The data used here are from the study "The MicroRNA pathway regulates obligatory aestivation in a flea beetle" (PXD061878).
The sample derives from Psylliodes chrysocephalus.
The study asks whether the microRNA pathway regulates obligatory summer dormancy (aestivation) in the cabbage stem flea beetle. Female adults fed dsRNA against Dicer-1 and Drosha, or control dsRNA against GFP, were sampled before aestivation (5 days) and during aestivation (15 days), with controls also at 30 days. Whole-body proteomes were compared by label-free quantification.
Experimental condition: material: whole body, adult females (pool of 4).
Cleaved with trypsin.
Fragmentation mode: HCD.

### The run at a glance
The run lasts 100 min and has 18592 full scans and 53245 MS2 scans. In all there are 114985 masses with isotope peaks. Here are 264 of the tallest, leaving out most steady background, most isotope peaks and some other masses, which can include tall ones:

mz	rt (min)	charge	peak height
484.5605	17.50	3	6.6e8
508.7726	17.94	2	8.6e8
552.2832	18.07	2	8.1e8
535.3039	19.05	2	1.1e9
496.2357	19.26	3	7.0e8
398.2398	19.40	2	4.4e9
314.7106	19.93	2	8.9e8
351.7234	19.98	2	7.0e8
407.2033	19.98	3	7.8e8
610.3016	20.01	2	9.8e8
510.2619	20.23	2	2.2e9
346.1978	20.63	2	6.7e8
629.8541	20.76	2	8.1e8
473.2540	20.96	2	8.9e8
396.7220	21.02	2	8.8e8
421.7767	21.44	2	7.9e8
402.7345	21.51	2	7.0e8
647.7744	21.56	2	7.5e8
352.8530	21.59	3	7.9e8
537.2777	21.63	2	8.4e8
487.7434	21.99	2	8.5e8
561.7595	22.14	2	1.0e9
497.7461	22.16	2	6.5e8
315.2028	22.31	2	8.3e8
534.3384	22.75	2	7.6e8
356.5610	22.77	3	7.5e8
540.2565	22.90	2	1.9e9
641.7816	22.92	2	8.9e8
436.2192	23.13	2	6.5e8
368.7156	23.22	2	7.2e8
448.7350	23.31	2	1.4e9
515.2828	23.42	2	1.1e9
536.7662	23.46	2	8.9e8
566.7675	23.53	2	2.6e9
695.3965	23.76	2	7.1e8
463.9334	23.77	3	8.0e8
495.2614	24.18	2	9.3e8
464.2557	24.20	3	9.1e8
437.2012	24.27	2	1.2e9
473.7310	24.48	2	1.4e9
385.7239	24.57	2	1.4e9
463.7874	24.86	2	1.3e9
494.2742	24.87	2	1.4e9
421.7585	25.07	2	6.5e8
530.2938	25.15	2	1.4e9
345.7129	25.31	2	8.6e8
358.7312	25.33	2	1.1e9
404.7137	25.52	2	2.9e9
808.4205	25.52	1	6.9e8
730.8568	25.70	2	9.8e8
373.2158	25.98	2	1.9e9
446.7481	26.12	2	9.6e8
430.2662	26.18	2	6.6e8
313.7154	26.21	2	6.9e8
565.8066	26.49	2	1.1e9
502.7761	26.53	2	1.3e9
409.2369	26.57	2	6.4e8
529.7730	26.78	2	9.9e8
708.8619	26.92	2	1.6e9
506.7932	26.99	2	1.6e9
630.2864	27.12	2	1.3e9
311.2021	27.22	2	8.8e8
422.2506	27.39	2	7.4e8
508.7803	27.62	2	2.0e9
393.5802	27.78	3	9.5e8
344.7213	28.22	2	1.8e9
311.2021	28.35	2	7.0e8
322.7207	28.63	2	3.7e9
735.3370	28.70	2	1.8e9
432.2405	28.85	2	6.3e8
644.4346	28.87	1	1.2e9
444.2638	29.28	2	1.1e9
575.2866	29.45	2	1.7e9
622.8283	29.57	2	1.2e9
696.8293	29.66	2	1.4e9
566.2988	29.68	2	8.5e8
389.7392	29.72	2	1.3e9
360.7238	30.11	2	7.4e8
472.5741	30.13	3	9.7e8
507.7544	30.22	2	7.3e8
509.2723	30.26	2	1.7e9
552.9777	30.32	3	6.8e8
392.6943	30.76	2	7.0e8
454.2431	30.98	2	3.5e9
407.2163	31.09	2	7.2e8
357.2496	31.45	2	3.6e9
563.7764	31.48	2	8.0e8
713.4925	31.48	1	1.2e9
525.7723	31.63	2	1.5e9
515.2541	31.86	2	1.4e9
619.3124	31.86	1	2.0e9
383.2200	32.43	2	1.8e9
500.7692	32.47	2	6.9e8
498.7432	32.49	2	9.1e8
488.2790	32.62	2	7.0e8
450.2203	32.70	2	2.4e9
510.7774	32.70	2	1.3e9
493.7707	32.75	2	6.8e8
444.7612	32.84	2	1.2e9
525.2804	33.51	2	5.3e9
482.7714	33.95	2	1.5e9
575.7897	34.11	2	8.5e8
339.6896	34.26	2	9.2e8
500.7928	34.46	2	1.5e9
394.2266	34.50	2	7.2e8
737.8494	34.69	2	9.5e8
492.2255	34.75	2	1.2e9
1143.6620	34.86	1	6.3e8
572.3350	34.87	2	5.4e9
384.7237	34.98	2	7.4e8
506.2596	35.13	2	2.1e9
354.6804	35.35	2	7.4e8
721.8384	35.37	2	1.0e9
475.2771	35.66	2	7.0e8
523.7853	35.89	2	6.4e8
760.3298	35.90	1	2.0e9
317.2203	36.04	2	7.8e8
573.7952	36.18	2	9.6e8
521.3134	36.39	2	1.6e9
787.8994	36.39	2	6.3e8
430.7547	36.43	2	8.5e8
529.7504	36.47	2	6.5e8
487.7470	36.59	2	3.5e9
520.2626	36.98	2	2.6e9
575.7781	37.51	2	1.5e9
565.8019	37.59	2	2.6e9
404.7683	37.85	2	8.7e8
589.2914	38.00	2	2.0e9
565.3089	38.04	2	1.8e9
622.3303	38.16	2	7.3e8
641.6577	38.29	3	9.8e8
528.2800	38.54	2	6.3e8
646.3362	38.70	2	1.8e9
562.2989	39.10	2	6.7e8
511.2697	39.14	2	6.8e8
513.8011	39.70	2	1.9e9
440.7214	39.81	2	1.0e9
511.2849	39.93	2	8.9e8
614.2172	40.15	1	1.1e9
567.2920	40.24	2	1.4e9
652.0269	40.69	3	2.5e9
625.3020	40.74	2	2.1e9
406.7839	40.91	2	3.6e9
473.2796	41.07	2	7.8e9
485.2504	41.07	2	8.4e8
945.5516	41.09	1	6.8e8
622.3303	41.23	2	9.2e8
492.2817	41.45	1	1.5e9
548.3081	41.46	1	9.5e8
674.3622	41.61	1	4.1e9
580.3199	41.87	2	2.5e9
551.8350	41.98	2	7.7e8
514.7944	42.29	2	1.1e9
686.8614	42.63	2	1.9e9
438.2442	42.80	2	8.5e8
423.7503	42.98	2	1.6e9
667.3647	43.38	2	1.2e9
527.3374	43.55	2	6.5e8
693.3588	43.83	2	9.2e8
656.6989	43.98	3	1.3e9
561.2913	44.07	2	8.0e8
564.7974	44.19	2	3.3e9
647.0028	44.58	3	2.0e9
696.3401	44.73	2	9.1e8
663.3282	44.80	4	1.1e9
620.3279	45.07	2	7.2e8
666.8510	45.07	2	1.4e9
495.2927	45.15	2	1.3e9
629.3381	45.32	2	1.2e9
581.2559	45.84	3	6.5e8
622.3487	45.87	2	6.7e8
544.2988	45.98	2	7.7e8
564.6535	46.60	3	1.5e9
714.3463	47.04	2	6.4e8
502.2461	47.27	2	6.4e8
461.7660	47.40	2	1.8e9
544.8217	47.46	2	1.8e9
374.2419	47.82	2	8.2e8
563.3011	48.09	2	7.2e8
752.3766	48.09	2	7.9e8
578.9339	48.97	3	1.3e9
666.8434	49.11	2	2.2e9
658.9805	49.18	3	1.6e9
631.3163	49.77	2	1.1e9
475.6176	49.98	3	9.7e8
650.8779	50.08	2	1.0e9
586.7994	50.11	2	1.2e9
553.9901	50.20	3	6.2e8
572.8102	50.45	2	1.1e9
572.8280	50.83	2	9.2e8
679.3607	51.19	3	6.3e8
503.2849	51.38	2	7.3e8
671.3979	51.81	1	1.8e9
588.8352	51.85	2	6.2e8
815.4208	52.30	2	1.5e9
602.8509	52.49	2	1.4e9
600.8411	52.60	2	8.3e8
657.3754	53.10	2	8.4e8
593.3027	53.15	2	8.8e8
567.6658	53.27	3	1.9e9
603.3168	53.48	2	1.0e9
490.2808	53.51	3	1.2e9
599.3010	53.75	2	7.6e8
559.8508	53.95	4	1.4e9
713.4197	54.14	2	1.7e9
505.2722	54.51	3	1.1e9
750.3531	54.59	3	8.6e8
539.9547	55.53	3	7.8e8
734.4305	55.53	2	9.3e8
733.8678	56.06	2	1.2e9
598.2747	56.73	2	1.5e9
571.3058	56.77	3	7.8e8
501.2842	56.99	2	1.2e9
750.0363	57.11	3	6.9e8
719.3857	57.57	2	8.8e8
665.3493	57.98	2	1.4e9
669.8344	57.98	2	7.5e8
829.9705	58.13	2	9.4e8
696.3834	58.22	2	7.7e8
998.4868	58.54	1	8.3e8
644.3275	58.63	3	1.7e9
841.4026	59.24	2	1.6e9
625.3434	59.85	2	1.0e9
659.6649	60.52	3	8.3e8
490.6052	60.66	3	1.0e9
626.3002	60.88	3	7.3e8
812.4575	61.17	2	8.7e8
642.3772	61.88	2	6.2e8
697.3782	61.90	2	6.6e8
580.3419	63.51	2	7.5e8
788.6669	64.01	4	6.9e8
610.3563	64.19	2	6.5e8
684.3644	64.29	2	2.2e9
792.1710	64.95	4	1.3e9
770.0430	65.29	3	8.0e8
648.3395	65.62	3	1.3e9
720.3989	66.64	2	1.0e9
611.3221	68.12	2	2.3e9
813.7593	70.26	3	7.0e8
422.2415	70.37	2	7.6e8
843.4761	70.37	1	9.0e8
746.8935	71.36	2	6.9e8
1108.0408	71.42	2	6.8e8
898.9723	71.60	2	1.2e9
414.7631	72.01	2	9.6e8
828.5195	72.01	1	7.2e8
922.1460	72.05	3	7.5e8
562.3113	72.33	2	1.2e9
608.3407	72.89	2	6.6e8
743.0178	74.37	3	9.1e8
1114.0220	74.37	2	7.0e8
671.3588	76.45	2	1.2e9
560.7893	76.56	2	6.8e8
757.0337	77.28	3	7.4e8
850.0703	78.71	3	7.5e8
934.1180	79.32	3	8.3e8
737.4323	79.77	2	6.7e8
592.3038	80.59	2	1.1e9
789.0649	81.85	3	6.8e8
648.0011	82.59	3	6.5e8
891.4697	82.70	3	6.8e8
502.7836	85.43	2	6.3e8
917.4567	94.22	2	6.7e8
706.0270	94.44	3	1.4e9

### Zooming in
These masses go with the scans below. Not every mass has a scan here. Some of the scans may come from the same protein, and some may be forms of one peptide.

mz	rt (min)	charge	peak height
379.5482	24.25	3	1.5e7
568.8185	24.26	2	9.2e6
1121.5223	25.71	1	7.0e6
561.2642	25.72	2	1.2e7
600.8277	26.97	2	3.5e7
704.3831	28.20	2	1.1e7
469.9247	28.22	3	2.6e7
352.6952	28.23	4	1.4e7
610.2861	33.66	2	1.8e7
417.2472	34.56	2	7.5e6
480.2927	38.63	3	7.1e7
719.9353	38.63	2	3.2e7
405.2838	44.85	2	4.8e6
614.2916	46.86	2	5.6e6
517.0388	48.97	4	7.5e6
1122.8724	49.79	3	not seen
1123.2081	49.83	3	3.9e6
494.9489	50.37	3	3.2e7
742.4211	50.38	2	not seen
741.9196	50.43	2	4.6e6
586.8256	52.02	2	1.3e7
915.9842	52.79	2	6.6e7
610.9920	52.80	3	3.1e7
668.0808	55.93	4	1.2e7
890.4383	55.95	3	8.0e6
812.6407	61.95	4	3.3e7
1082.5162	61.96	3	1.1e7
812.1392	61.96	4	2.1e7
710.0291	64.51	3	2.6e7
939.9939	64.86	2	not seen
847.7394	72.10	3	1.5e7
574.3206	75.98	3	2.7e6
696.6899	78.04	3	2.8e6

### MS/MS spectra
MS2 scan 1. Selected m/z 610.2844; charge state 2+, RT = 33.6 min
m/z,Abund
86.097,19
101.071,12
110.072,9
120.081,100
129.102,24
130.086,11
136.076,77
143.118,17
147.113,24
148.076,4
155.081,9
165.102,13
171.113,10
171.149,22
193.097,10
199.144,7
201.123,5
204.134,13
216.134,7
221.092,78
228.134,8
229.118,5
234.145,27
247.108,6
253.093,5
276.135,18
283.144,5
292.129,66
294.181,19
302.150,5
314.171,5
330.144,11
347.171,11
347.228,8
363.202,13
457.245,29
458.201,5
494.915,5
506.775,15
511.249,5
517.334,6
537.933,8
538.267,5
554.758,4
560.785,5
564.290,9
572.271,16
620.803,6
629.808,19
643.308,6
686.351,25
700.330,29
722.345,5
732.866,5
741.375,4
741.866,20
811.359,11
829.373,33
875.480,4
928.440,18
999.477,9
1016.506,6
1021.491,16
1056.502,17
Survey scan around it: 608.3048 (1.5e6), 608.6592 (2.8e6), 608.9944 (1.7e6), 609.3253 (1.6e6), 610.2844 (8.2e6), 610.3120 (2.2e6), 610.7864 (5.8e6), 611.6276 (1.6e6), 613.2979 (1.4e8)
Fragment matches:
y1 147.113
y2 294.181
y3 457.245
y4 572.271
y5 643.308
y6 700.330
y7 829.373
y8 928.440
y9 999.477
y10 1056.502
b2 221.092
b3 292.129
y1-H2O 129.102
y1-NH3 130.086
y7-H2O 811.359
a2 193.097
int AV-CO 143.118
int AV 171.113
int VE-CO 201.123
int GAV 228.134
int VE 229.118
immonium F 120.081
immonium Y 136.076
Potential peptides: {"YGAVEGAN[Deamidated]YFK": "99%"}
Source protein: NADH-ubiquinone oxidoreductase 75 kDa subunit, mitochondrial (PSYICH_LOCUS8781, A0A9P0D0V9)

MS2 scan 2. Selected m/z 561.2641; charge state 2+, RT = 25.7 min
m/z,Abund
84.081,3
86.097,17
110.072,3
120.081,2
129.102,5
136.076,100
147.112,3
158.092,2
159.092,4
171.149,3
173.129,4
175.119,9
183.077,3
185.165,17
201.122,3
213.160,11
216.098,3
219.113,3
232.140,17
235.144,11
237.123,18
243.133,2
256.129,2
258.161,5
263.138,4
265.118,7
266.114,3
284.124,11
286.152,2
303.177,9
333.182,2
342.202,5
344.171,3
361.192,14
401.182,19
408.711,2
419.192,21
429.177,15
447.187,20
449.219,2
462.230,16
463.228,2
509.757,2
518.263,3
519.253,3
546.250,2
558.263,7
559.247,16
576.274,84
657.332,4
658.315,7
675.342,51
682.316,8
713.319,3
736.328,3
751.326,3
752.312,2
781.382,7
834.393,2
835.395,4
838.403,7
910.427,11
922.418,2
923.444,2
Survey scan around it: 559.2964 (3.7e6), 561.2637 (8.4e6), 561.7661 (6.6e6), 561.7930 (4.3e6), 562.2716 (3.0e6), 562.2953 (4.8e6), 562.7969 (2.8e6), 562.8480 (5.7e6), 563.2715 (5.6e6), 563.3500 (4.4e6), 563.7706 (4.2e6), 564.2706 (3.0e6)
Fragment matches:
y1 175.119
y2 232.140
y4 462.230
y5 576.274
y6 675.342
y7 838.403
b2 183.077
b3 284.124
b4 447.187
b5 546.250
y1-NH3 158.092
y5-H2O 558.263
y5-NH3 559.247
y6-H2O 657.332
y6-NH3 658.315
y8-NH3 922.418
b3-H2O 266.114
b4-H2O 429.177
a3 256.129
a4 419.192
a5 518.263
int NT 216.098
int YV-CO 235.144
int TY-CO 237.123
int YV 263.138
int TY 265.118
immonium Y 136.076
Potential peptides: {"[Gln->pyro-Glu]-QATYVNTEGR": "99%"}
Source protein: NADH-ubiquinone oxidoreductase 75 kDa subunit, mitochondrial (PSYICH_LOCUS8781, A0A9P0D0V9)

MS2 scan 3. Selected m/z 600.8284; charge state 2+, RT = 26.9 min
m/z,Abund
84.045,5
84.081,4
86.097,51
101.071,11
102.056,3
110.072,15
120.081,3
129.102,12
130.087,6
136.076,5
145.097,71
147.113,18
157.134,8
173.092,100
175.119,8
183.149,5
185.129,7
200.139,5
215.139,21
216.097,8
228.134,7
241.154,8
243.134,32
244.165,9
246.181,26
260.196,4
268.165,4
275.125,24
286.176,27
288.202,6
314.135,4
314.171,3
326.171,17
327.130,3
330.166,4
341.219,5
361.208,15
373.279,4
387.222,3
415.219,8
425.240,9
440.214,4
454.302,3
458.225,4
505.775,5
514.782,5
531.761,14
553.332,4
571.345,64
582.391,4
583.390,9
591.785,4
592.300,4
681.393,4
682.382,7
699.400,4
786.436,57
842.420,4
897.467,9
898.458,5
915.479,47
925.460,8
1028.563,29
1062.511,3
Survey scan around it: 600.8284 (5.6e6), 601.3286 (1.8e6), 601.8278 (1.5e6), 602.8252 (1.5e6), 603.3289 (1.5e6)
Fragment matches:
y1 147.113
y2 246.181
y3 361.208
y5 571.345
y6 699.400
y7 786.436
y8 915.479
y9 1028.563
y9++ 514.782
b2 173.092
b3 286.176
b4 415.219
y1-H2O 129.102
y1-NH3 130.087
y5-H2O 553.332
y6-H2O 681.393
y6-NH3 682.382
y8-H2O 897.467
y8-NH3 898.458
y9-H2O++ 505.775
b3-H2O 268.165
a2 145.097
a4 387.222
int AL-CO 157.134
int AL 185.129
int LE-CO 215.139
int SQ 216.097
int LE 243.134
int ALE 314.171
int PID 326.171
int LES 330.166
int PIDV 425.240
int LESQ 458.225
immonium E-H2O 84.045
immonium K-NH3 84.081
immonium L/I 86.097
immonium Q 101.071
immonium E 102.056
Potential peptides: {"TALESQPIDVK": "99%"}
Source protein: NADH-ubiquinone oxidoreductase 75 kDa subunit, mitochondrial (PSYICH_LOCUS8781, A0A9P0D0V9)

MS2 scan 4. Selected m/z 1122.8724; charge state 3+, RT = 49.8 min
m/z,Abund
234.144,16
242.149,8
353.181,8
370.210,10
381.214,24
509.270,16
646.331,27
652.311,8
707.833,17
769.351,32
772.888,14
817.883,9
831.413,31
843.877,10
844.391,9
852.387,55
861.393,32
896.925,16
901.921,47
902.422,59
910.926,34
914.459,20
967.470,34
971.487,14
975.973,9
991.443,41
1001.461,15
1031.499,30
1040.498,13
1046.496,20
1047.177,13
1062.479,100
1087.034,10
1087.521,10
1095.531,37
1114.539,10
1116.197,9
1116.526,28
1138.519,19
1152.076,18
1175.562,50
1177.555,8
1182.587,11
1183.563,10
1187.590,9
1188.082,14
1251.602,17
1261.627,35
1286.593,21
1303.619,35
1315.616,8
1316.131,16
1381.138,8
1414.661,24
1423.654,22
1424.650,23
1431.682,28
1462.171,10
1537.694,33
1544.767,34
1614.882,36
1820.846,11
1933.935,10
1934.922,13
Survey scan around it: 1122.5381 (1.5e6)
Fragment matches:
y2 234.144
y3 381.214
y4 509.270
y5 646.331
y7 831.413
y8 991.443
y9 1062.479
y10 1175.562
y11 1303.619
y11++ 652.311
y12 1431.682
y13 1544.767
y13++ 772.888
y16++ 914.459
y17++ 971.487
y21++ 1182.587
b8 1001.461
b9 1138.519
b10 1251.602
b12 1423.654
b13 1537.694
b13++ 769.351
b14++ 817.883
b15++ 861.393
b16 1820.846
b16++ 910.926
b17 1933.935
b17++ 967.470
b18++ 1031.499
b19++ 1095.531
b20++ 1152.076
b21++ 1187.590
y11-NH3 1286.593
y12-NH3 1414.661
y12-NH3++ 707.833
b15-H2O++ 852.387
b16-H2O++ 901.921
b16-NH3++ 902.422
p-H2O+++ 1116.197
p-NH3+++ 1116.526
int LQ 242.149
int LQQ 370.210
b21++ isotope 1188.082
b12 isotope 1424.650
b17 isotope 1934.922
Potential peptides: {"IDLTYEHEHLGDNPSVLQQIAC[Carbamidomethyl]GQHQFSK selected as M+2": "99%"}
Source protein: NADH-ubiquinone oxidoreductase 75 kDa subunit, mitochondrial (PSYICH_LOCUS8781, A0A9P0D0V9)

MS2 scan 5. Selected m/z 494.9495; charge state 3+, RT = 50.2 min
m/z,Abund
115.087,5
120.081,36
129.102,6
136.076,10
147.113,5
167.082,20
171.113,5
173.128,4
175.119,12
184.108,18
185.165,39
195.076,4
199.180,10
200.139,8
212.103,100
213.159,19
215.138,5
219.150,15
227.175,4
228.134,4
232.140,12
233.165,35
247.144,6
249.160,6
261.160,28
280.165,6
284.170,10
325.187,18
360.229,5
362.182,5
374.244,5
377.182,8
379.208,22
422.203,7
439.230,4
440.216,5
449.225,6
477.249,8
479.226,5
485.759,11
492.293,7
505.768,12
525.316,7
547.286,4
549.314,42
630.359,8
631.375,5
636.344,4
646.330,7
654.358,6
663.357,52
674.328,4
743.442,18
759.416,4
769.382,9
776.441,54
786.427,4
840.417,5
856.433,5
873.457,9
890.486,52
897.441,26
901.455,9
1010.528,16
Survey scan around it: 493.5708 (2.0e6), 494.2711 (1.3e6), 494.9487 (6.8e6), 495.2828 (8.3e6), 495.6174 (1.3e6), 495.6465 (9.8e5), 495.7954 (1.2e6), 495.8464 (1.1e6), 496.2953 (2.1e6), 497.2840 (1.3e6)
Fragment matches:
y1 147.113
y2 284.170
y5 525.316
y6 654.358
y7 769.382
y8 840.417
y9 897.441
y9++ 449.225
y10 1010.528
y10++ 505.768
b2 213.159
b3 360.229
y1-H2O 129.102
y6-H2O 636.344
y9-H2O++ 440.216
a2 185.165
int LFL 374.244
int GAIH 379.208
immonium F 120.081
Potential peptides: {"VLFLLGADEGAIHK": "99%"}
Source protein: NADH-ubiquinone oxidoreductase 75 kDa subunit, mitochondrial (PSYICH_LOCUS8781, A0A9P0D0V9)

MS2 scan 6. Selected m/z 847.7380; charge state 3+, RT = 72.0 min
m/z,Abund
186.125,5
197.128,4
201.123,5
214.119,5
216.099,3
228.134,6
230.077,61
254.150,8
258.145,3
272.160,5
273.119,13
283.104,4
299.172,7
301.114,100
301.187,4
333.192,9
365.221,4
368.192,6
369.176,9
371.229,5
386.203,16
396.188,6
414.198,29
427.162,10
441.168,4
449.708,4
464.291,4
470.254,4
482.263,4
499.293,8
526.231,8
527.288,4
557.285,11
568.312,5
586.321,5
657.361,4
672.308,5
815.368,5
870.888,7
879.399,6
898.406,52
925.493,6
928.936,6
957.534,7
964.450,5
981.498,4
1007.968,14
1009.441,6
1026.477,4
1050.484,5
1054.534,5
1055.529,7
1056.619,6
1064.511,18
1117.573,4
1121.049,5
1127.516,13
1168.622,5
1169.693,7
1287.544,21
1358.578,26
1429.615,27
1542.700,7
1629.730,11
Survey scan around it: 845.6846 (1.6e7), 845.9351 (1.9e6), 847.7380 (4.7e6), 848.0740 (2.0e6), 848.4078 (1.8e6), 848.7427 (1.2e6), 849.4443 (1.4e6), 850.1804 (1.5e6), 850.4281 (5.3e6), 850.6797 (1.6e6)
Fragment matches:
y2 333.192
y3 470.254
y4 557.285
y5 672.308
y7 898.406
y7++ 449.708
y9 1127.516
y10 1287.544
y11 1358.578
y12 1429.615
y13 1542.700
y14 1629.730
y14++ 815.368
y15++ 879.399
y16++ 928.936
y17++ 964.450
y18++ 1007.968
y19++ 1064.511
y20++ 1121.049
b3 230.077
b4 301.114
b5 414.198
b6 527.288
y8-NH3 1009.441
y15-NH3++ 870.888
b4-H2O 283.104
b5-H2O 396.188
b11-H2O 981.498
a4 273.119
a5 386.203
int LS 201.123
int QS 216.099
int VQ 228.134
int LSA-H2O 254.150
int SAV 258.145
int LSA 272.160
int AVQ 299.172
int LSAV 371.229
Potential peptides: {"DGGAILSAVQSLAAC[Carbamidomethyl]TQPEDSHWK": "99%"}
Source protein: NADH-ubiquinone oxidoreductase 75 kDa subunit, mitochondrial (PSYICH_LOCUS8781, A0A9P0D0V9)

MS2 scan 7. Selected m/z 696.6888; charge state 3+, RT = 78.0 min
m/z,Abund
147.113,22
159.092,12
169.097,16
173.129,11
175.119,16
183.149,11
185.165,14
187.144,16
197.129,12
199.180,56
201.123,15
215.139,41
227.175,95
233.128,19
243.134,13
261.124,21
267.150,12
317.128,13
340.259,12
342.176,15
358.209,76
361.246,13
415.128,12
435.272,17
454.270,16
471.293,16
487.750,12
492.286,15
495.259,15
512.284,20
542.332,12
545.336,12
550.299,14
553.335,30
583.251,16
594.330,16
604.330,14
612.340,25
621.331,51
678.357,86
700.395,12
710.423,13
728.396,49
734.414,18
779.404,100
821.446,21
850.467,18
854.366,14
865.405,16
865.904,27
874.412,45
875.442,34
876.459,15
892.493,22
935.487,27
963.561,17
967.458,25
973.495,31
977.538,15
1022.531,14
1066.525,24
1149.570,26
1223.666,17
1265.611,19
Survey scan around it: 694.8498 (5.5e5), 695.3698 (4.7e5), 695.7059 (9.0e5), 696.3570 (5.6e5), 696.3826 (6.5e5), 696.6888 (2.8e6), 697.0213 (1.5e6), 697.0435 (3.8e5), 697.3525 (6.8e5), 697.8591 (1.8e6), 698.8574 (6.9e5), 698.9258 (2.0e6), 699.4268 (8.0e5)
Fragment matches:
y1 147.113
y3 358.209
y4 471.293
y5 542.332
y7 728.396
y9 1022.531
b4 415.128
b8 854.366
b9 967.458
b10 1066.525
y4-NH3 454.270
Potential peptides: {"C[Pyro-carbamidomethyl]DGVVKPDIVFFGEALPNK": "70%"}
Source protein: NAD-dependent protein deacetylase (PSYICH_LOCUS12715, A0A9P0GJQ4), if the peptide is right

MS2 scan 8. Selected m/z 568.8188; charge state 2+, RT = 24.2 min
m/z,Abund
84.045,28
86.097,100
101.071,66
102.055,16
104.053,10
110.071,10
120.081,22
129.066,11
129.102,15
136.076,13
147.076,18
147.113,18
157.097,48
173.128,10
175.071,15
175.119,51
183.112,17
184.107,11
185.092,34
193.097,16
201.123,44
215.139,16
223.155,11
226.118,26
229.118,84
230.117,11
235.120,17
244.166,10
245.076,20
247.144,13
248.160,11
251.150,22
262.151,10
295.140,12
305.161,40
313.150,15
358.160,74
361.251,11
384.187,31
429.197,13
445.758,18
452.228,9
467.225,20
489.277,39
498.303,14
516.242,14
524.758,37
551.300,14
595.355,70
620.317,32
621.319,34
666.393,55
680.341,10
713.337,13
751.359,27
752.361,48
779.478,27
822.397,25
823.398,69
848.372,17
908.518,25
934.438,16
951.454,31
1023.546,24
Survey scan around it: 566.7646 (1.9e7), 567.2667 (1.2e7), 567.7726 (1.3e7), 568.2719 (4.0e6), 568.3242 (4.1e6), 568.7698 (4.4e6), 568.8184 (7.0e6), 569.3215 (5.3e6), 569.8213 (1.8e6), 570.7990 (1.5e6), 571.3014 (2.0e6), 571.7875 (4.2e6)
Fragment matches:
y1 147.113
y2 248.160
y4 498.303
y5 595.355
y6 666.393
y7 779.478
y8 908.518
y9 1023.546
b2 229.118
b3 358.160
y1-H2O 129.102
y8-H2O++ 445.758
b6-H2O 621.319
a2 201.123
int DEIA 429.197
immonium E-H2O 84.045
immonium L/I 86.097
immonium E 102.055
immonium H 110.071
Potential peptides: {"LDEIAPHLTK": "99%"}
Source protein: NADH-ubiquinone oxidoreductase 75 kDa subunit, mitochondrial (PSYICH_LOCUS8781, A0A9P0D0V9)

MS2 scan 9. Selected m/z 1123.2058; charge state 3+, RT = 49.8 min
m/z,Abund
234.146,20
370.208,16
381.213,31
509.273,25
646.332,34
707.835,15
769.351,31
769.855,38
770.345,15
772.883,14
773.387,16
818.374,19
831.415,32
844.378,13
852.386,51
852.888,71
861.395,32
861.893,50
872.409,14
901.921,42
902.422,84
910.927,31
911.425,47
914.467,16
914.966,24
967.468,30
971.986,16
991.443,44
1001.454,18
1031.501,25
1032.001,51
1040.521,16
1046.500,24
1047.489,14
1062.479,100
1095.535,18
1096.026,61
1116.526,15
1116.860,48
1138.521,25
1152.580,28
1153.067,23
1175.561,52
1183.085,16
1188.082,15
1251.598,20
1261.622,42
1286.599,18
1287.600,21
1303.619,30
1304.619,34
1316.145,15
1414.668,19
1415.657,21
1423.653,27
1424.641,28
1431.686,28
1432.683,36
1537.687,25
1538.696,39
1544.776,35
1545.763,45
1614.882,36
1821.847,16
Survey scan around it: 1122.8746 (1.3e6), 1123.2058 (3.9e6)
Fragment matches:
y2 234.146
y3 381.213
y4 509.273
y5 646.332
y7 831.415
y8 991.443
y9 1062.479
y10 1175.561
y11 1303.619
y12 1431.686
y13 1544.776
y13++ 772.883
y16++ 914.467
y17++ 971.986
y21++ 1183.085
y23++ 1316.145
y27+++ 1046.500
b7 872.409
b8 1001.454
b9 1138.521
b10 1251.598
b12 1423.653
b13 1538.696
b13++ 769.855
b14++ 818.374
b15++ 861.893
b16 1821.847
b16++ 911.425
b18++ 1032.001
b19++ 1096.026
b20++ 1152.580
b21++ 1188.082
y11-NH3 1286.599
y12-NH3 1414.668
y12-NH3++ 707.835
b15-H2O++ 852.888
b16-H2O++ 902.422
b23-H2O++ 1287.600
p-H2O+++ 1116.526
p-NH3+++ 1116.860
int LQQ 370.208
y13++ isotope 773.387
y16++ isotope 914.966
y11 isotope 1304.619
y12 isotope 1432.683
Potential peptides: {"IDLTYEHEHLGDN[Deamidated]PSVLQQIAC[Carbamidomethyl]GQHQFSK selected as M+2": "40%", "IDLTYEHEHLGDNPSVLQQIAC[Carbamidomethyl]GQHQFSK selected as M+3": "30%", "IDLTYEHEHLGDNPSVLQQ[Deamidated]IAC[Carbamidomethyl]GQHQFSK selected as M+2": "10%", "IDLTYEHEHLGDNPSVLQ[Deamidated]QIAC[Carbamidomethyl]GQHQFSK selected as M+2": "10%"}
Source protein: NADH-ubiquinone oxidoreductase 75 kDa subunit, mitochondrial (PSYICH_LOCUS8781, A0A9P0D0V9)

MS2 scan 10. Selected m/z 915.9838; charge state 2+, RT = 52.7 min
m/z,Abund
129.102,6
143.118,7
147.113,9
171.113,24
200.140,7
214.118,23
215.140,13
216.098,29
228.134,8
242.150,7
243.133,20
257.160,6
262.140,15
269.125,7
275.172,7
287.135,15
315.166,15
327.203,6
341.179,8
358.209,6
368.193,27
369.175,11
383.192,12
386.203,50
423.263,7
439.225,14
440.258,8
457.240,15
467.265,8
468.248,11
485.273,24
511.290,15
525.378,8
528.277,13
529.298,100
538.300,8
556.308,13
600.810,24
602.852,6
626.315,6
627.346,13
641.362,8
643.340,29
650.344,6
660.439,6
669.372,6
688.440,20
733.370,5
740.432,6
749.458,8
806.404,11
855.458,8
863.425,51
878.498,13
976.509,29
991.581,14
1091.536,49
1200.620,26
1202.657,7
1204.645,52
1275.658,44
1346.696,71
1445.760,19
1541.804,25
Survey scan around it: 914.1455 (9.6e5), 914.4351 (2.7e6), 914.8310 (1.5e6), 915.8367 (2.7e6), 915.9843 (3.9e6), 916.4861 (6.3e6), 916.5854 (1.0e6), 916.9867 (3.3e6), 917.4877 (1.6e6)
Fragment matches:
y1 147.113
y2 262.140
y5 529.298
y6 643.340
y7 806.404
y8 863.425
y9 976.509
y10 1091.536
y12 1275.658
y13 1346.696
y14 1445.760
b2 171.113
b4 386.203
b5 485.273
b6 556.308
b7 627.346
b8 740.432
b9 855.458
y1-H2O 129.102
y5-H2O 511.290
y6-NH3 626.315
b4-H2O 368.193
b4-NH3 369.175
b5-H2O 467.265
b5-NH3 468.248
b6-H2O 538.300
a2 143.118
a4 358.209
int QV-CO 200.140
int SQ 216.098
int QV 228.134
int VAA 242.150
int NPG 269.125
int ASQ 287.135
int SQV 315.166
int PGID 383.192
Potential peptides: {"VASQVAALDIGYNPGIDK": "99%"}
Source protein: NADH-ubiquinone oxidoreductase 75 kDa subunit, mitochondrial (PSYICH_LOCUS8781, A0A9P0D0V9)

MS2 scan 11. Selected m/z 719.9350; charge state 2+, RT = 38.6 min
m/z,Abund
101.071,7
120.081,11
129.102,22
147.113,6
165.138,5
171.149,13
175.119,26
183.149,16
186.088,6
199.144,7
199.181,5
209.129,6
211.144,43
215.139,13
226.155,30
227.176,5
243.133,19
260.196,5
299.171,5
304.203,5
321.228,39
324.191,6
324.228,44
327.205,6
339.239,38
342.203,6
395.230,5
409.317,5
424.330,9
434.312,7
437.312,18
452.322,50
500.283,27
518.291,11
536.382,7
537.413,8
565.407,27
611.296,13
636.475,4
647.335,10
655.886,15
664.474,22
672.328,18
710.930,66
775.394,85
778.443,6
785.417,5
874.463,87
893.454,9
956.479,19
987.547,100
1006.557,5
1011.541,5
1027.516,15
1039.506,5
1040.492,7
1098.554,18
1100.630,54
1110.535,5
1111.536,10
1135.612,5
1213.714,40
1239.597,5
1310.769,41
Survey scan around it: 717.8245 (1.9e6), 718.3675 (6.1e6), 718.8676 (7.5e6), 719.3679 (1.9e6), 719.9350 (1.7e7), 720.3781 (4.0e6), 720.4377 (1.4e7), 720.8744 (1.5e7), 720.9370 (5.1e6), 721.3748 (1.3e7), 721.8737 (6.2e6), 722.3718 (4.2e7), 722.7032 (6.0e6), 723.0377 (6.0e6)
Fragment matches:
y1 175.119
y4 518.291
y5 647.335
y7 775.394
y8 874.463
y9 987.547
y10 1100.630
y11 1213.714
y12 1310.769
y12++ 655.886
b2 226.155
b3 339.239
b4 452.322
b5 565.407
b6 664.474
y4-H2O 500.283
b2-NH3 209.129
b3-H2O 321.228
b4-H2O 434.312
b6-NH3++ 324.228
a4 424.330
a5 537.413
p-H2O++ 710.930
int PL-CO 183.149
int LI-CO 199.181
int PL 211.144
int TL 215.139
int LI 227.176
int LE 243.133
int PLII 437.312
int PLIIV 536.382
Potential peptides: {"KPLIIVGAETLER": "99%"}
Source protein: NADH-ubiquinone oxidoreductase 75 kDa subunit, mitochondrial (PSYICH_LOCUS8781, A0A9P0D0V9)

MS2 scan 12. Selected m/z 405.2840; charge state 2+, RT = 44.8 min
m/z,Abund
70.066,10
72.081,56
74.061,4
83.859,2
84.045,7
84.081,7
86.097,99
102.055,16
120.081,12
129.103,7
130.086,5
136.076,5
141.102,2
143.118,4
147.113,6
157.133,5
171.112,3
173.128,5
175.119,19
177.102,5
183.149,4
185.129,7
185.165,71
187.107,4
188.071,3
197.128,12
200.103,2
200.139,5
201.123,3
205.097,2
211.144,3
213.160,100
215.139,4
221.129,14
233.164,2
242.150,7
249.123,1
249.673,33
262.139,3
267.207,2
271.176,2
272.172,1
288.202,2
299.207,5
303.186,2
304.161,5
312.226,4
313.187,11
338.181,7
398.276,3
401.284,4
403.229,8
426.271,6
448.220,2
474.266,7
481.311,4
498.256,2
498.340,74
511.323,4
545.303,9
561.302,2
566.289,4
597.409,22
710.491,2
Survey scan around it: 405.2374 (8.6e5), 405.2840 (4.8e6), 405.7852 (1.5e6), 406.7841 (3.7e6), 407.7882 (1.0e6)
Fragment matches:
y1 175.119
y2 288.202
y3 401.284
y4 498.340
y4++ 249.673
y5 597.409
y5++ 299.207
y6 710.491
b2 213.160
b3 312.226
y2-NH3 271.176
y4-NH3 481.311
a2 185.165
int PI-CO 183.149
int VP 197.128
int PI 211.144
immonium P 70.066
immonium V 72.081
immonium L/I 86.097
Potential peptides: {"VLVPILR": "99%"}
Source protein: Glucose-fructose oxidoreductase domain-containing protein 1 (PSYICH_LOCUS5100, A0A9P0G6W3)

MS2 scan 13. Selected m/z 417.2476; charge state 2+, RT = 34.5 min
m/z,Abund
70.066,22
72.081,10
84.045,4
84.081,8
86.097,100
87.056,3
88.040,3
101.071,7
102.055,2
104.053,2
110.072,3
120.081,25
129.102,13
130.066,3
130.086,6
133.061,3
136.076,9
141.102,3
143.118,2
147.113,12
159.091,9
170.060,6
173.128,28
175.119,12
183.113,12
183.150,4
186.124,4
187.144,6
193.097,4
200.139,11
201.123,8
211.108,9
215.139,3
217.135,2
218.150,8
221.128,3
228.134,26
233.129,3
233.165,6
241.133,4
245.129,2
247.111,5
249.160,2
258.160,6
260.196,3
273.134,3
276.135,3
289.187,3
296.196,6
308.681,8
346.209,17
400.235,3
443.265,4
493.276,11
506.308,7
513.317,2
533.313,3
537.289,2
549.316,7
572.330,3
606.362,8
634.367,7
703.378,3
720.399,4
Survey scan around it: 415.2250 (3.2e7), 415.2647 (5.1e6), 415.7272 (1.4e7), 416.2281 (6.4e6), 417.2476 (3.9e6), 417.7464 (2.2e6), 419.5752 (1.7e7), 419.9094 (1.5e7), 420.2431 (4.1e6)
Fragment matches:
y1 147.113
y2 218.150
y3 289.187
y4 346.209
y5 493.276
y6 606.362
y7 720.399
b2 228.134
y1-H2O 129.102
y1-NH3 130.086
y2-NH3 201.123
y7-NH3 703.378
b2-NH3 211.108
a2 200.139
int FGA 276.135
immonium K-NH3 84.081
immonium L/I 86.097
immonium N 87.056
immonium F 120.081
Potential peptides: {"LNLFGAAK": "99%"}
Source protein: NAD-dependent protein deacetylase (PSYICH_LOCUS12715, A0A9P0GJQ4)

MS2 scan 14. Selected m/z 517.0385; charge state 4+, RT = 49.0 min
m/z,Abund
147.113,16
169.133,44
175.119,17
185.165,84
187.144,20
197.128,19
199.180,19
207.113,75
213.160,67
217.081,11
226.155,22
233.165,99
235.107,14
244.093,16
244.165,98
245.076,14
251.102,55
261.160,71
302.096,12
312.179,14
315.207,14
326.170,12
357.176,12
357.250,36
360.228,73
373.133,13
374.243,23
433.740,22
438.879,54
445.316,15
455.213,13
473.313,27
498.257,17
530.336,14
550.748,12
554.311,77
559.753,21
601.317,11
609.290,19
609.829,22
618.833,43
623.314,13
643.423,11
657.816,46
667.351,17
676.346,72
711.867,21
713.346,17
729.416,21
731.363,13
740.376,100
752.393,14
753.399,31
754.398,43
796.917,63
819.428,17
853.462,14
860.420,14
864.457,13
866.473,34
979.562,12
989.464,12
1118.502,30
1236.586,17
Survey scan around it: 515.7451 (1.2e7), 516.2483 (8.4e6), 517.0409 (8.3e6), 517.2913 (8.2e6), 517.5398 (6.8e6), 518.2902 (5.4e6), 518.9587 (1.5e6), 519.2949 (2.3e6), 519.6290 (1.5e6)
Compared with scan 5, the neutral mass is about 582.30 Da heavier. The peaks in common include that scan's b2, b3 and y1. Shifted by that mass, divided by the ion's charge: that scan's y2 to 866.473 (y7 here), y9++ to 740.376 (y14++ here), y10++ to 796.917 (y15++ here).
Fragment matches:
y1 147.113
y2 244.165
y3 357.250
y5 601.317
y6 729.416
y7 866.473
y7++ 433.740
y8 979.562
y10++ 554.311
y11++ 618.833
y12++ 676.346
y13++ 711.867
y14++ 740.376
y15++ 796.917
y16++ 853.462
b2 213.160
b3 360.228
b4 473.313
b6 643.423
y2-H2O 226.155
y11-H2O++ 609.829
a2 185.165
a4 445.316
int DE-CO 217.081
int LF-CO 233.165
int GAD 244.093
int DE 245.076
int LF 261.160
int DEG 302.096
int DLP 326.170
int LGAD 357.176
int GADE 373.133
int LFL 374.243
int EDLP 455.213
Potential peptides: {"VLFLLGADEGAIHKEDLPK": "99%"}
Source protein: NADH-ubiquinone oxidoreductase 75 kDa subunit, mitochondrial (PSYICH_LOCUS8781, A0A9P0D0V9)

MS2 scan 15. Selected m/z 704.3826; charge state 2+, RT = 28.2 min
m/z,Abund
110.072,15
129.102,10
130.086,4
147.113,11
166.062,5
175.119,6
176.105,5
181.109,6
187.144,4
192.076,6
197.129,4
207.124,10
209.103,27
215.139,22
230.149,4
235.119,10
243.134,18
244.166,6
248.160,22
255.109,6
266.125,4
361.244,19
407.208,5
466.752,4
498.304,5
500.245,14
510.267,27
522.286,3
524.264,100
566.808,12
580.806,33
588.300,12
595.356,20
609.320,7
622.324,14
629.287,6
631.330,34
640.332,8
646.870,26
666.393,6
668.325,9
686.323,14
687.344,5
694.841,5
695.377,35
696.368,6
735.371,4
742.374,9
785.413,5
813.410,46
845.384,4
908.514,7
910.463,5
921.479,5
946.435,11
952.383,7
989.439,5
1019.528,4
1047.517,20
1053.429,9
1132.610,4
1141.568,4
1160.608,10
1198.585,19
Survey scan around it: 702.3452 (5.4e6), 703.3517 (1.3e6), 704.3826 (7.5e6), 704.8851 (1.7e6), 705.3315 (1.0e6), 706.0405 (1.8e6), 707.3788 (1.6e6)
Compared with scan 8, the neutral mass is about 271.13 Da heavier. Shared peaks include scan 8's y1, y2, y4, y5, y6 and y8. Moved by the same mass: that scan's b2 to 500.245 (b4 here), b3 to 629.287 (b5 here).
Fragment matches:
y1 147.113
y2 248.160
y3 361.244
y4 498.304
y5 595.356
y6 666.393
y8 908.514
y11++ 646.870
b4 500.245
b5 629.287
b6 742.374
b7 813.410
b7++ 407.208
b8 910.463
b9 1047.517
b9++ 524.264
b10 1160.608
b10++ 580.806
b11++ 631.330
y1-H2O 129.102
y1-NH3 130.086
y2-H2O 230.149
b2-NH3 255.109
b11-H2O++ 622.324
a7 785.413
a9 1019.528
a10 1132.610
p-H2O++ 695.377
int LT-CO 187.144
int LT-H2O 197.129
int PH-CO 207.124
int LT 215.139
int PH 235.119
int EI 243.134
immonium H 110.072
Potential peptides: {"DRLDEIAPHLTK": "99%"}
Source protein: NADH-ubiquinone oxidoreductase 75 kDa subunit, mitochondrial (PSYICH_LOCUS8781, A0A9P0D0V9)

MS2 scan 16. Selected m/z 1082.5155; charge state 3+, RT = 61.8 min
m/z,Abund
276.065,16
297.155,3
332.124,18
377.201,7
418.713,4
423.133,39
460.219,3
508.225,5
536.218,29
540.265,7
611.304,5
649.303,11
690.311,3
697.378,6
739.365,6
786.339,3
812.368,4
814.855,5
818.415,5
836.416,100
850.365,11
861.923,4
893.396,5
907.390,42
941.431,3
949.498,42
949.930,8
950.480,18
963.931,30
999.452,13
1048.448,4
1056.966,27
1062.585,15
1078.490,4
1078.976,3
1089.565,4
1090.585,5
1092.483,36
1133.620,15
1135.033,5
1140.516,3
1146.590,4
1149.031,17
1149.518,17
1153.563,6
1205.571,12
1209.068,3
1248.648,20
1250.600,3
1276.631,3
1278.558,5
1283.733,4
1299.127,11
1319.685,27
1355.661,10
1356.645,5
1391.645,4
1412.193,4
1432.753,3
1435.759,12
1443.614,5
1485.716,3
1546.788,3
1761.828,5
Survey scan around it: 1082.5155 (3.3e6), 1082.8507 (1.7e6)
Fragment matches:
y3 377.201
y4 540.265
y5 611.304
y7 739.365
y8 836.416
y8++ 418.713
y9 949.498
y10 1062.585
y11 1133.620
y12 1248.648
y13 1319.685
y23++ 1153.563
y25++ 1299.127
y26++ 1355.661
b2 276.065
b3 423.133
b4 536.218
b5 649.303
b6 812.368
b12 1443.614
b13++ 786.339
b14++ 814.855
b15++ 850.365
b16++ 907.390
b17++ 963.931
b18++ 999.452
b19++ 1056.966
b20++ 1092.483
b21++ 1149.031
b22++ 1205.571
y19-H2O++ 950.480
y24-NH3++ 1209.068
b19-NH3++ 1048.448
b21-NH3++ 1140.516
a4 508.225
int PGAA 297.155
int PGAAY 460.219
Potential peptides: {"DC[Carbamidomethyl]FIIYQGHHGDQGANIADAILPGAAYTEK": "99%"}
Source protein: NADH-ubiquinone oxidoreductase 75 kDa subunit, mitochondrial (PSYICH_LOCUS8781, A0A9P0D0V9)

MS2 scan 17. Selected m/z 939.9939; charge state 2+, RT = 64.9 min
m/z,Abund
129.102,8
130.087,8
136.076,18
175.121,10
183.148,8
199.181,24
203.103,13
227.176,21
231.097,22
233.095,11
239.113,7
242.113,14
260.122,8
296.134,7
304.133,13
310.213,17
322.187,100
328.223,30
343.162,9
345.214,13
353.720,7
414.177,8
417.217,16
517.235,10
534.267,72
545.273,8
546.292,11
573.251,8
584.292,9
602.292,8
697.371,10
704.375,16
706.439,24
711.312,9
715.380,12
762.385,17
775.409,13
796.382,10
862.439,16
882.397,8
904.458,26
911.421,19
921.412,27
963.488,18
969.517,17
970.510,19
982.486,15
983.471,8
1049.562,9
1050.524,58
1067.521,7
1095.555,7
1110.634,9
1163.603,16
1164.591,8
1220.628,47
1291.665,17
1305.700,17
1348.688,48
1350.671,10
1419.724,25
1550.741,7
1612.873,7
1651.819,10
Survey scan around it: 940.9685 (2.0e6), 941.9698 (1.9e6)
Fragment matches:
y1 175.121
y2 322.187
y4 534.267
y6 704.375
y7 775.409
y8 862.439
y9 963.488
y10 1050.524
y11 1163.603
y12 1220.628
y13 1291.665
y14 1348.688
y15 1419.724
y17 1651.819
b2 227.176
b3 328.223
b8 715.380
y4-NH3 517.235
b3-H2O 310.213
b8-H2O 697.371
a2 199.181
int TM 233.095
int TSA-H2O 242.113
int TSA 260.122
int TMA 304.133
int ITMA 417.217
Potential peptides: {"IITMAGAGISTSAGIPDFR selected as M+1": "99%"}
Source protein: NAD-dependent protein deacetylase (PSYICH_LOCUS12715, A0A9P0GJQ4)

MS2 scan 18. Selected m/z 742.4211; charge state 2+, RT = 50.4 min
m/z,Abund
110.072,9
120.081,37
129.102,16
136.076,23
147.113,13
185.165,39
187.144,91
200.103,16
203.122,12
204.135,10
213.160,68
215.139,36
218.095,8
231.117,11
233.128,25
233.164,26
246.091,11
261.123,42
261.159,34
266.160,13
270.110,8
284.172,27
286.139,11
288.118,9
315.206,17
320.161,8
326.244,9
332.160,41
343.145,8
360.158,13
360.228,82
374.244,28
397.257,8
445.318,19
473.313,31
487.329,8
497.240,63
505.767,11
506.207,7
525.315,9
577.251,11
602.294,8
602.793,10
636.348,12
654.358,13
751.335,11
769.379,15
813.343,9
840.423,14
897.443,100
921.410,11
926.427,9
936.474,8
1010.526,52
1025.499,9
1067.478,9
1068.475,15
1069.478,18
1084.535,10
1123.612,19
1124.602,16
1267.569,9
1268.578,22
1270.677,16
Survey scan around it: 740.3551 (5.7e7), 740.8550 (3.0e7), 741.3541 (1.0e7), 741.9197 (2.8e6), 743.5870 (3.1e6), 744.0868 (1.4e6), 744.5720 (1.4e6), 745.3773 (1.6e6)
Fragment matches:
y1 147.113
y2 284.172
y3 397.257
y5 525.315
y6 654.358
y7 769.379
y8 840.423
y9 897.443
y10 1010.526
y10++ 505.767
y11 1123.612
y12 1270.677
b2 213.160
b3 360.228
b4 473.313
y1-H2O 129.102
y2-H2O 266.160
y6-H2O 636.348
a2 185.165
a4 445.318
int LF-CO 233.164
int LF 261.159
int LFL 374.244
int LFLL 487.329
immonium H 110.072
immonium F 120.081
Potential peptides: {"VLFLLGADEGAIHK selected as M+1": "99%"}
Source protein: NADH-ubiquinone oxidoreductase 75 kDa subunit, mitochondrial (PSYICH_LOCUS8781, A0A9P0D0V9)

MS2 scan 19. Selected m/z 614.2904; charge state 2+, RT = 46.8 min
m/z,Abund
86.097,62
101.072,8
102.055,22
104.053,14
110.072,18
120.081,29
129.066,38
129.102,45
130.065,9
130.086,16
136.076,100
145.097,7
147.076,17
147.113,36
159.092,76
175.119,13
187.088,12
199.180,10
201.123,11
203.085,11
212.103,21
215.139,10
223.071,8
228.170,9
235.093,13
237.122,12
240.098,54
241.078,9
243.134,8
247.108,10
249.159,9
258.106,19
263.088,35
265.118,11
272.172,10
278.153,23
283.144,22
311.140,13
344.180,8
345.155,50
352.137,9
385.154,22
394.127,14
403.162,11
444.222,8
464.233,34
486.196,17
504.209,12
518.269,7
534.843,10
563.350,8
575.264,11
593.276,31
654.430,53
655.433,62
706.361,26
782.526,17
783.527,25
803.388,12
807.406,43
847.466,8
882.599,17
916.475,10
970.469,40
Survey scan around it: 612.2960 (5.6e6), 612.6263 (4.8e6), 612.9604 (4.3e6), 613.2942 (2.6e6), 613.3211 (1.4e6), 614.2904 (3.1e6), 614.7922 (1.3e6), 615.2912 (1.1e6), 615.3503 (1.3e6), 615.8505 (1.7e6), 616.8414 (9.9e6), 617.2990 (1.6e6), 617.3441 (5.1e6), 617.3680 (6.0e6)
Fragment matches:
y1 147.113
y2 278.153
y3 464.233
y4 593.276
y5 706.361
y6 807.406
y7 970.469
b2 258.106
y1-H2O 129.102
y1-NH3 130.086
y4-H2O 575.264
b2-H2O 240.098
b3-H2O 403.162
b4-H2O 504.209
a1 102.055
int TL 215.139
int YT-CO 237.122
int LE 243.134
int YT-H2O 247.108
int YT 265.118
int TLE 344.180
immonium L/I 86.097
immonium Q 101.072
immonium M 104.053
immonium Y 136.076
immonium W 159.092
Potential peptides: {"EQYTLEWMK": "99%"}
Source protein: NAD-dependent protein deacetylase (PSYICH_LOCUS12715, A0A9P0GJQ4)

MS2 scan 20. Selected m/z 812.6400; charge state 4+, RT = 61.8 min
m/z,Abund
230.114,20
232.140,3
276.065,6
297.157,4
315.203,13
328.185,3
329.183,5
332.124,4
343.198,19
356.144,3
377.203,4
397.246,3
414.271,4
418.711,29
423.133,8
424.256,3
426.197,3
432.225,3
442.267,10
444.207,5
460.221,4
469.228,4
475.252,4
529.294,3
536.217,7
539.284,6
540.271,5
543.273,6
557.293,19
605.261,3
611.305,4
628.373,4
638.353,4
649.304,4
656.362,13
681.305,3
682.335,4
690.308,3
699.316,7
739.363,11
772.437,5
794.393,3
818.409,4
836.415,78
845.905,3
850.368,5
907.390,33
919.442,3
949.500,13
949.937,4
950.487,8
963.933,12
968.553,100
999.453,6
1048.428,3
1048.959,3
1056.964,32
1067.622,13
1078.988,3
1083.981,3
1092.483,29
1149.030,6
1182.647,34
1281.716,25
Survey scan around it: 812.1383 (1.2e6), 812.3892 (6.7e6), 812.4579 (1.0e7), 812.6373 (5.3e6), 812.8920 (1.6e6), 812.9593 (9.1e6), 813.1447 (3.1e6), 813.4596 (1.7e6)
Fragment matches:
y3 377.203
y4 540.271
y5 611.305
y6 682.335
y7 739.363
y8 836.415
y8++ 418.711
y9 949.500
y9++ 475.252
b2 276.065
b3 423.133
b4 536.217
b5 649.304
b15++ 850.368
b16++ 907.390
b16+++ 605.261
b17++ 963.933
b18++ 999.453
b19++ 1056.964
b20++ 1092.483
b21++ 1149.030
y8-H2O 818.409
int PGAA 297.157
int PGAAY 460.221
Potential peptides: {"DC[Carbamidomethyl]FIIYQGHHGDQGANIADAILPGAAYTEK selected as M+2": "99%"}
Source protein: NADH-ubiquinone oxidoreductase 75 kDa subunit, mitochondrial (PSYICH_LOCUS8781, A0A9P0D0V9)

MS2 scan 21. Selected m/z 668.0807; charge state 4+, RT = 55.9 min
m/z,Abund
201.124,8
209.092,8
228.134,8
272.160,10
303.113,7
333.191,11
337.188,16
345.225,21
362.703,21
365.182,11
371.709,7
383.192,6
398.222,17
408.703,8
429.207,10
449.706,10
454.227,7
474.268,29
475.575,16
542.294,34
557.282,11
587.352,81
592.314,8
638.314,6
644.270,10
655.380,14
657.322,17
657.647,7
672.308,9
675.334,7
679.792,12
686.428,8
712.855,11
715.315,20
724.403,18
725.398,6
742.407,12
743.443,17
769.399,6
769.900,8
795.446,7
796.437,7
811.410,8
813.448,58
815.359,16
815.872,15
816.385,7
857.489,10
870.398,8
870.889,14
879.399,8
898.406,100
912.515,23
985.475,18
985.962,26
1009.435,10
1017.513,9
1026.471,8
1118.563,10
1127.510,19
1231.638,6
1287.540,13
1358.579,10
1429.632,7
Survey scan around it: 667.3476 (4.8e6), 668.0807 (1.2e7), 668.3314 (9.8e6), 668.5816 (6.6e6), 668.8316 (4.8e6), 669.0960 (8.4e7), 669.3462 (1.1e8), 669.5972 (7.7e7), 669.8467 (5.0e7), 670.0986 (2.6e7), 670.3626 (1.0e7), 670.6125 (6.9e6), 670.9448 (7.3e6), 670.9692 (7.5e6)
Compared with scan 6, this peptide measures about 128.10 Da heavier. The peaks in common include scan 6's y7, y7++, y9, y10, y11, y12, y14++ and y15++. Moved by the same mass: that scan's b4 to 429.207 (b5 here), b5 to 542.294 (b6 here), b6 to 655.380 (b7 here).
Fragment matches:
y2 333.191
y4 557.282
y5 672.308
y7 898.406
y7++ 449.706
y8 1026.471
y9 1127.510
y10 1287.540
y10++ 644.270
y11 1358.579
y11++ 679.792
y12 1429.632
y12++ 715.315
y14++ 815.359
y15++ 879.399
b5 429.207
b6 542.294
b7 655.380
b8 742.407
b8++ 371.709
b9 813.448
b10 912.515
y8-NH3 1009.435
y15-H2O++ 870.398
y15-NH3++ 870.889
b8-H2O 724.403
b8-H2O++ 362.703
b9-H2O 795.446
b9-H2O++ 398.222
int LS 201.124
int VQ 228.134
int LSA 272.160
int AAC[Carbamidomethyl] 303.113
Potential peptides: {"KDGGAILSAVQSLAAC[Carbamidomethyl]TQPEDSHWK": "99%"}
Source protein: NADH-ubiquinone oxidoreductase 75 kDa subunit, mitochondrial (PSYICH_LOCUS8781, A0A9P0D0V9)

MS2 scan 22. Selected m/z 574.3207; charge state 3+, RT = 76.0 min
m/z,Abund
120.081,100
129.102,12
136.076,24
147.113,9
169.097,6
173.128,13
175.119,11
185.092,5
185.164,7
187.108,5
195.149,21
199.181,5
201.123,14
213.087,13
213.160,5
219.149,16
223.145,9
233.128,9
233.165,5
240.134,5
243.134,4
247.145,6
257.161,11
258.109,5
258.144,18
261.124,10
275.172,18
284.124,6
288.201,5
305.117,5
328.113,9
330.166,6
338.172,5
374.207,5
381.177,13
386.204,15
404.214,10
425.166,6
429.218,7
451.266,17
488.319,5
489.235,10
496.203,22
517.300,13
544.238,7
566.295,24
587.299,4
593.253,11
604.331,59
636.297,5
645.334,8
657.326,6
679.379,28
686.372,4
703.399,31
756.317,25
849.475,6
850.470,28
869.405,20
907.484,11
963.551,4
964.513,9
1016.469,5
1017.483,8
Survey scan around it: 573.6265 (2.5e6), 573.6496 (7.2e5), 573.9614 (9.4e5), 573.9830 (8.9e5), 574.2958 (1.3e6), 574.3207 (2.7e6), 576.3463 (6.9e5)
Fragment matches:
y1 175.119
y2 288.201
y3 451.266
y4 566.295
y5 679.379
y7 849.475
y8 964.513
b2 213.160
b2-H2O 195.149
a2 185.164
immonium Y 136.076
Potential peptides: {"VLENVTVDGIIDYIR selected as M+2": "98%"}
Source protein: NAD-dependent protein deacetylase (PSYICH_LOCUS12715, A0A9P0GJQ4)

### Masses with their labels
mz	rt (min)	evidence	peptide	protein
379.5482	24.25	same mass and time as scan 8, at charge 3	LDEIAPHLTK	NADH-ubiquinone oxidoreductase 75 kDa subunit, mitochondrial (A0A9P0D0V9)
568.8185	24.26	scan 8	LDEIAPHLTK	NADH-ubiquinone oxidoreductase 75 kDa subunit, mitochondrial (A0A9P0D0V9)
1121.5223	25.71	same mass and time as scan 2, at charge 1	[Gln->pyro-Glu]-QATYVNTEGR	NADH-ubiquinone oxidoreductase 75 kDa subunit, mitochondrial (A0A9P0D0V9)
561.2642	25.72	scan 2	[Gln->pyro-Glu]-QATYVNTEGR	NADH-ubiquinone oxidoreductase 75 kDa subunit, mitochondrial (A0A9P0D0V9)
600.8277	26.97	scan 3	TALESQPIDVK	NADH-ubiquinone oxidoreductase 75 kDa subunit, mitochondrial (A0A9P0D0V9)
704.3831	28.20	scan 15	DRLDEIAPHLTK	NADH-ubiquinone oxidoreductase 75 kDa subunit, mitochondrial (A0A9P0D0V9)
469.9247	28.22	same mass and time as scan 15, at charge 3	DRLDEIAPHLTK	NADH-ubiquinone oxidoreductase 75 kDa subunit, mitochondrial (A0A9P0D0V9)
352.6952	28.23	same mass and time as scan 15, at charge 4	DRLDEIAPHLTK	NADH-ubiquinone oxidoreductase 75 kDa subunit, mitochondrial (A0A9P0D0V9)
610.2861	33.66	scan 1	YGAVEGAN[Deamidated]YFK	NADH-ubiquinone oxidoreductase 75 kDa subunit, mitochondrial (A0A9P0D0V9)
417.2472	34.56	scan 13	LNLFGAAK	NAD-dependent protein deacetylase (A0A9P0GJQ4)
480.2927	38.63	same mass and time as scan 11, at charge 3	KPLIIVGAETLER	NADH-ubiquinone oxidoreductase 75 kDa subunit, mitochondrial (A0A9P0D0V9)
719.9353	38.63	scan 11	KPLIIVGAETLER	NADH-ubiquinone oxidoreductase 75 kDa subunit, mitochondrial (A0A9P0D0V9)
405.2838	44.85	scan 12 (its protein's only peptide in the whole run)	VLVPILR	Glucose-fructose oxidoreductase domain-containing protein 1 (A0A9P0G6W3) (rests on one peptide)
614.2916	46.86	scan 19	EQYTLEWMK	NAD-dependent protein deacetylase (A0A9P0GJQ4)
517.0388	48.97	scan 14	VLFLLGADEGAIHKEDLPK	NADH-ubiquinone oxidoreductase 75 kDa subunit, mitochondrial (A0A9P0D0V9)
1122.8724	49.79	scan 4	IDLTYEHEHLGDNPSVLQQIAC[Carbamidomethyl]GQHQFSK selected as M+2	NADH-ubiquinone oxidoreductase 75 kDa subunit, mitochondrial (A0A9P0D0V9)
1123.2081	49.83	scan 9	IDLTYEHEHLGDN[Deamidated]PSVLQQIAC[Carbamidomethyl]GQHQFSK selected as M+2 (uncertain)	NADH-ubiquinone oxidoreductase 75 kDa subunit, mitochondrial (A0A9P0D0V9)
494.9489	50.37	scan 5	VLFLLGADEGAIHK	NADH-ubiquinone oxidoreductase 75 kDa subunit, mitochondrial (A0A9P0D0V9)
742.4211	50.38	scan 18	VLFLLGADEGAIHK selected as M+1	NADH-ubiquinone oxidoreductase 75 kDa subunit, mitochondrial (A0A9P0D0V9)
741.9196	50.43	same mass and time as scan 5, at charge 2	VLFLLGADEGAIHK	NADH-ubiquinone oxidoreductase 75 kDa subunit, mitochondrial (A0A9P0D0V9)
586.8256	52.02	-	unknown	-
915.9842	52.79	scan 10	VASQVAALDIGYNPGIDK	NADH-ubiquinone oxidoreductase 75 kDa subunit, mitochondrial (A0A9P0D0V9)
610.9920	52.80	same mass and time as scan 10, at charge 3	VASQVAALDIGYNPGIDK	NADH-ubiquinone oxidoreductase 75 kDa subunit, mitochondrial (A0A9P0D0V9)
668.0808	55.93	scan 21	KDGGAILSAVQSLAAC[Carbamidomethyl]TQPEDSHWK	NADH-ubiquinone oxidoreductase 75 kDa subunit, mitochondrial (A0A9P0D0V9)
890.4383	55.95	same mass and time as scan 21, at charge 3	KDGGAILSAVQSLAAC[Carbamidomethyl]TQPEDSHWK	NADH-ubiquinone oxidoreductase 75 kDa subunit, mitochondrial (A0A9P0D0V9)
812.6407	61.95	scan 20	DC[Carbamidomethyl]FIIYQGHHGDQGANIADAILPGAAYTEK selected as M+2	NADH-ubiquinone oxidoreductase 75 kDa subunit, mitochondrial (A0A9P0D0V9)
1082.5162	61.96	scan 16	DC[Carbamidomethyl]FIIYQGHHGDQGANIADAILPGAAYTEK	NADH-ubiquinone oxidoreductase 75 kDa subunit, mitochondrial (A0A9P0D0V9)
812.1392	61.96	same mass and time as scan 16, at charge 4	DC[Carbamidomethyl]FIIYQGHHGDQGANIADAILPGAAYTEK	NADH-ubiquinone oxidoreductase 75 kDa subunit, mitochondrial (A0A9P0D0V9)
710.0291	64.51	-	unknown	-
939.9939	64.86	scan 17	IITMAGAGISTSAGIPDFR selected as M+1	NAD-dependent protein deacetylase (A0A9P0GJQ4)
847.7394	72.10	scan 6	DGGAILSAVQSLAAC[Carbamidomethyl]TQPEDSHWK	NADH-ubiquinone oxidoreductase 75 kDa subunit, mitochondrial (A0A9P0D0V9)
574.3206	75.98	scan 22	VLENVTVDGIIDYIR selected as M+2	NAD-dependent protein deacetylase (A0A9P0GJQ4)
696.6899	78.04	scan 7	C[Pyro-carbamidomethyl]DGVVKPDIVFFGEALPNK (uncertain)	NAD-dependent protein deacetylase (A0A9P0GJQ4), if the peptide is right

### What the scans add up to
- Scans 1, 2, 3, 4, 5, 6, 8, 9, 10, 11, 14, 15, 16, 18, 20 and 21: 13 peptides of NADH-ubiquinone oxidoreductase 75 kDa subunit, mitochondrial (PSYICH_LOCUS8781, A0A9P0D0V9). These scans cover residues 444-472, 479-516, 524-541, 549-607, 649-671 and 682-692 of its 729 residues.
- Scans 13, 17, 19 and 22: 4 peptides of NAD-dependent protein deacetylase (PSYICH_LOCUS12715, A0A9P0GJQ4). These scans cover residues 54-61, 69-83, 90-108 and 211-219 of its 426 residues. Scan 7 may belong here too.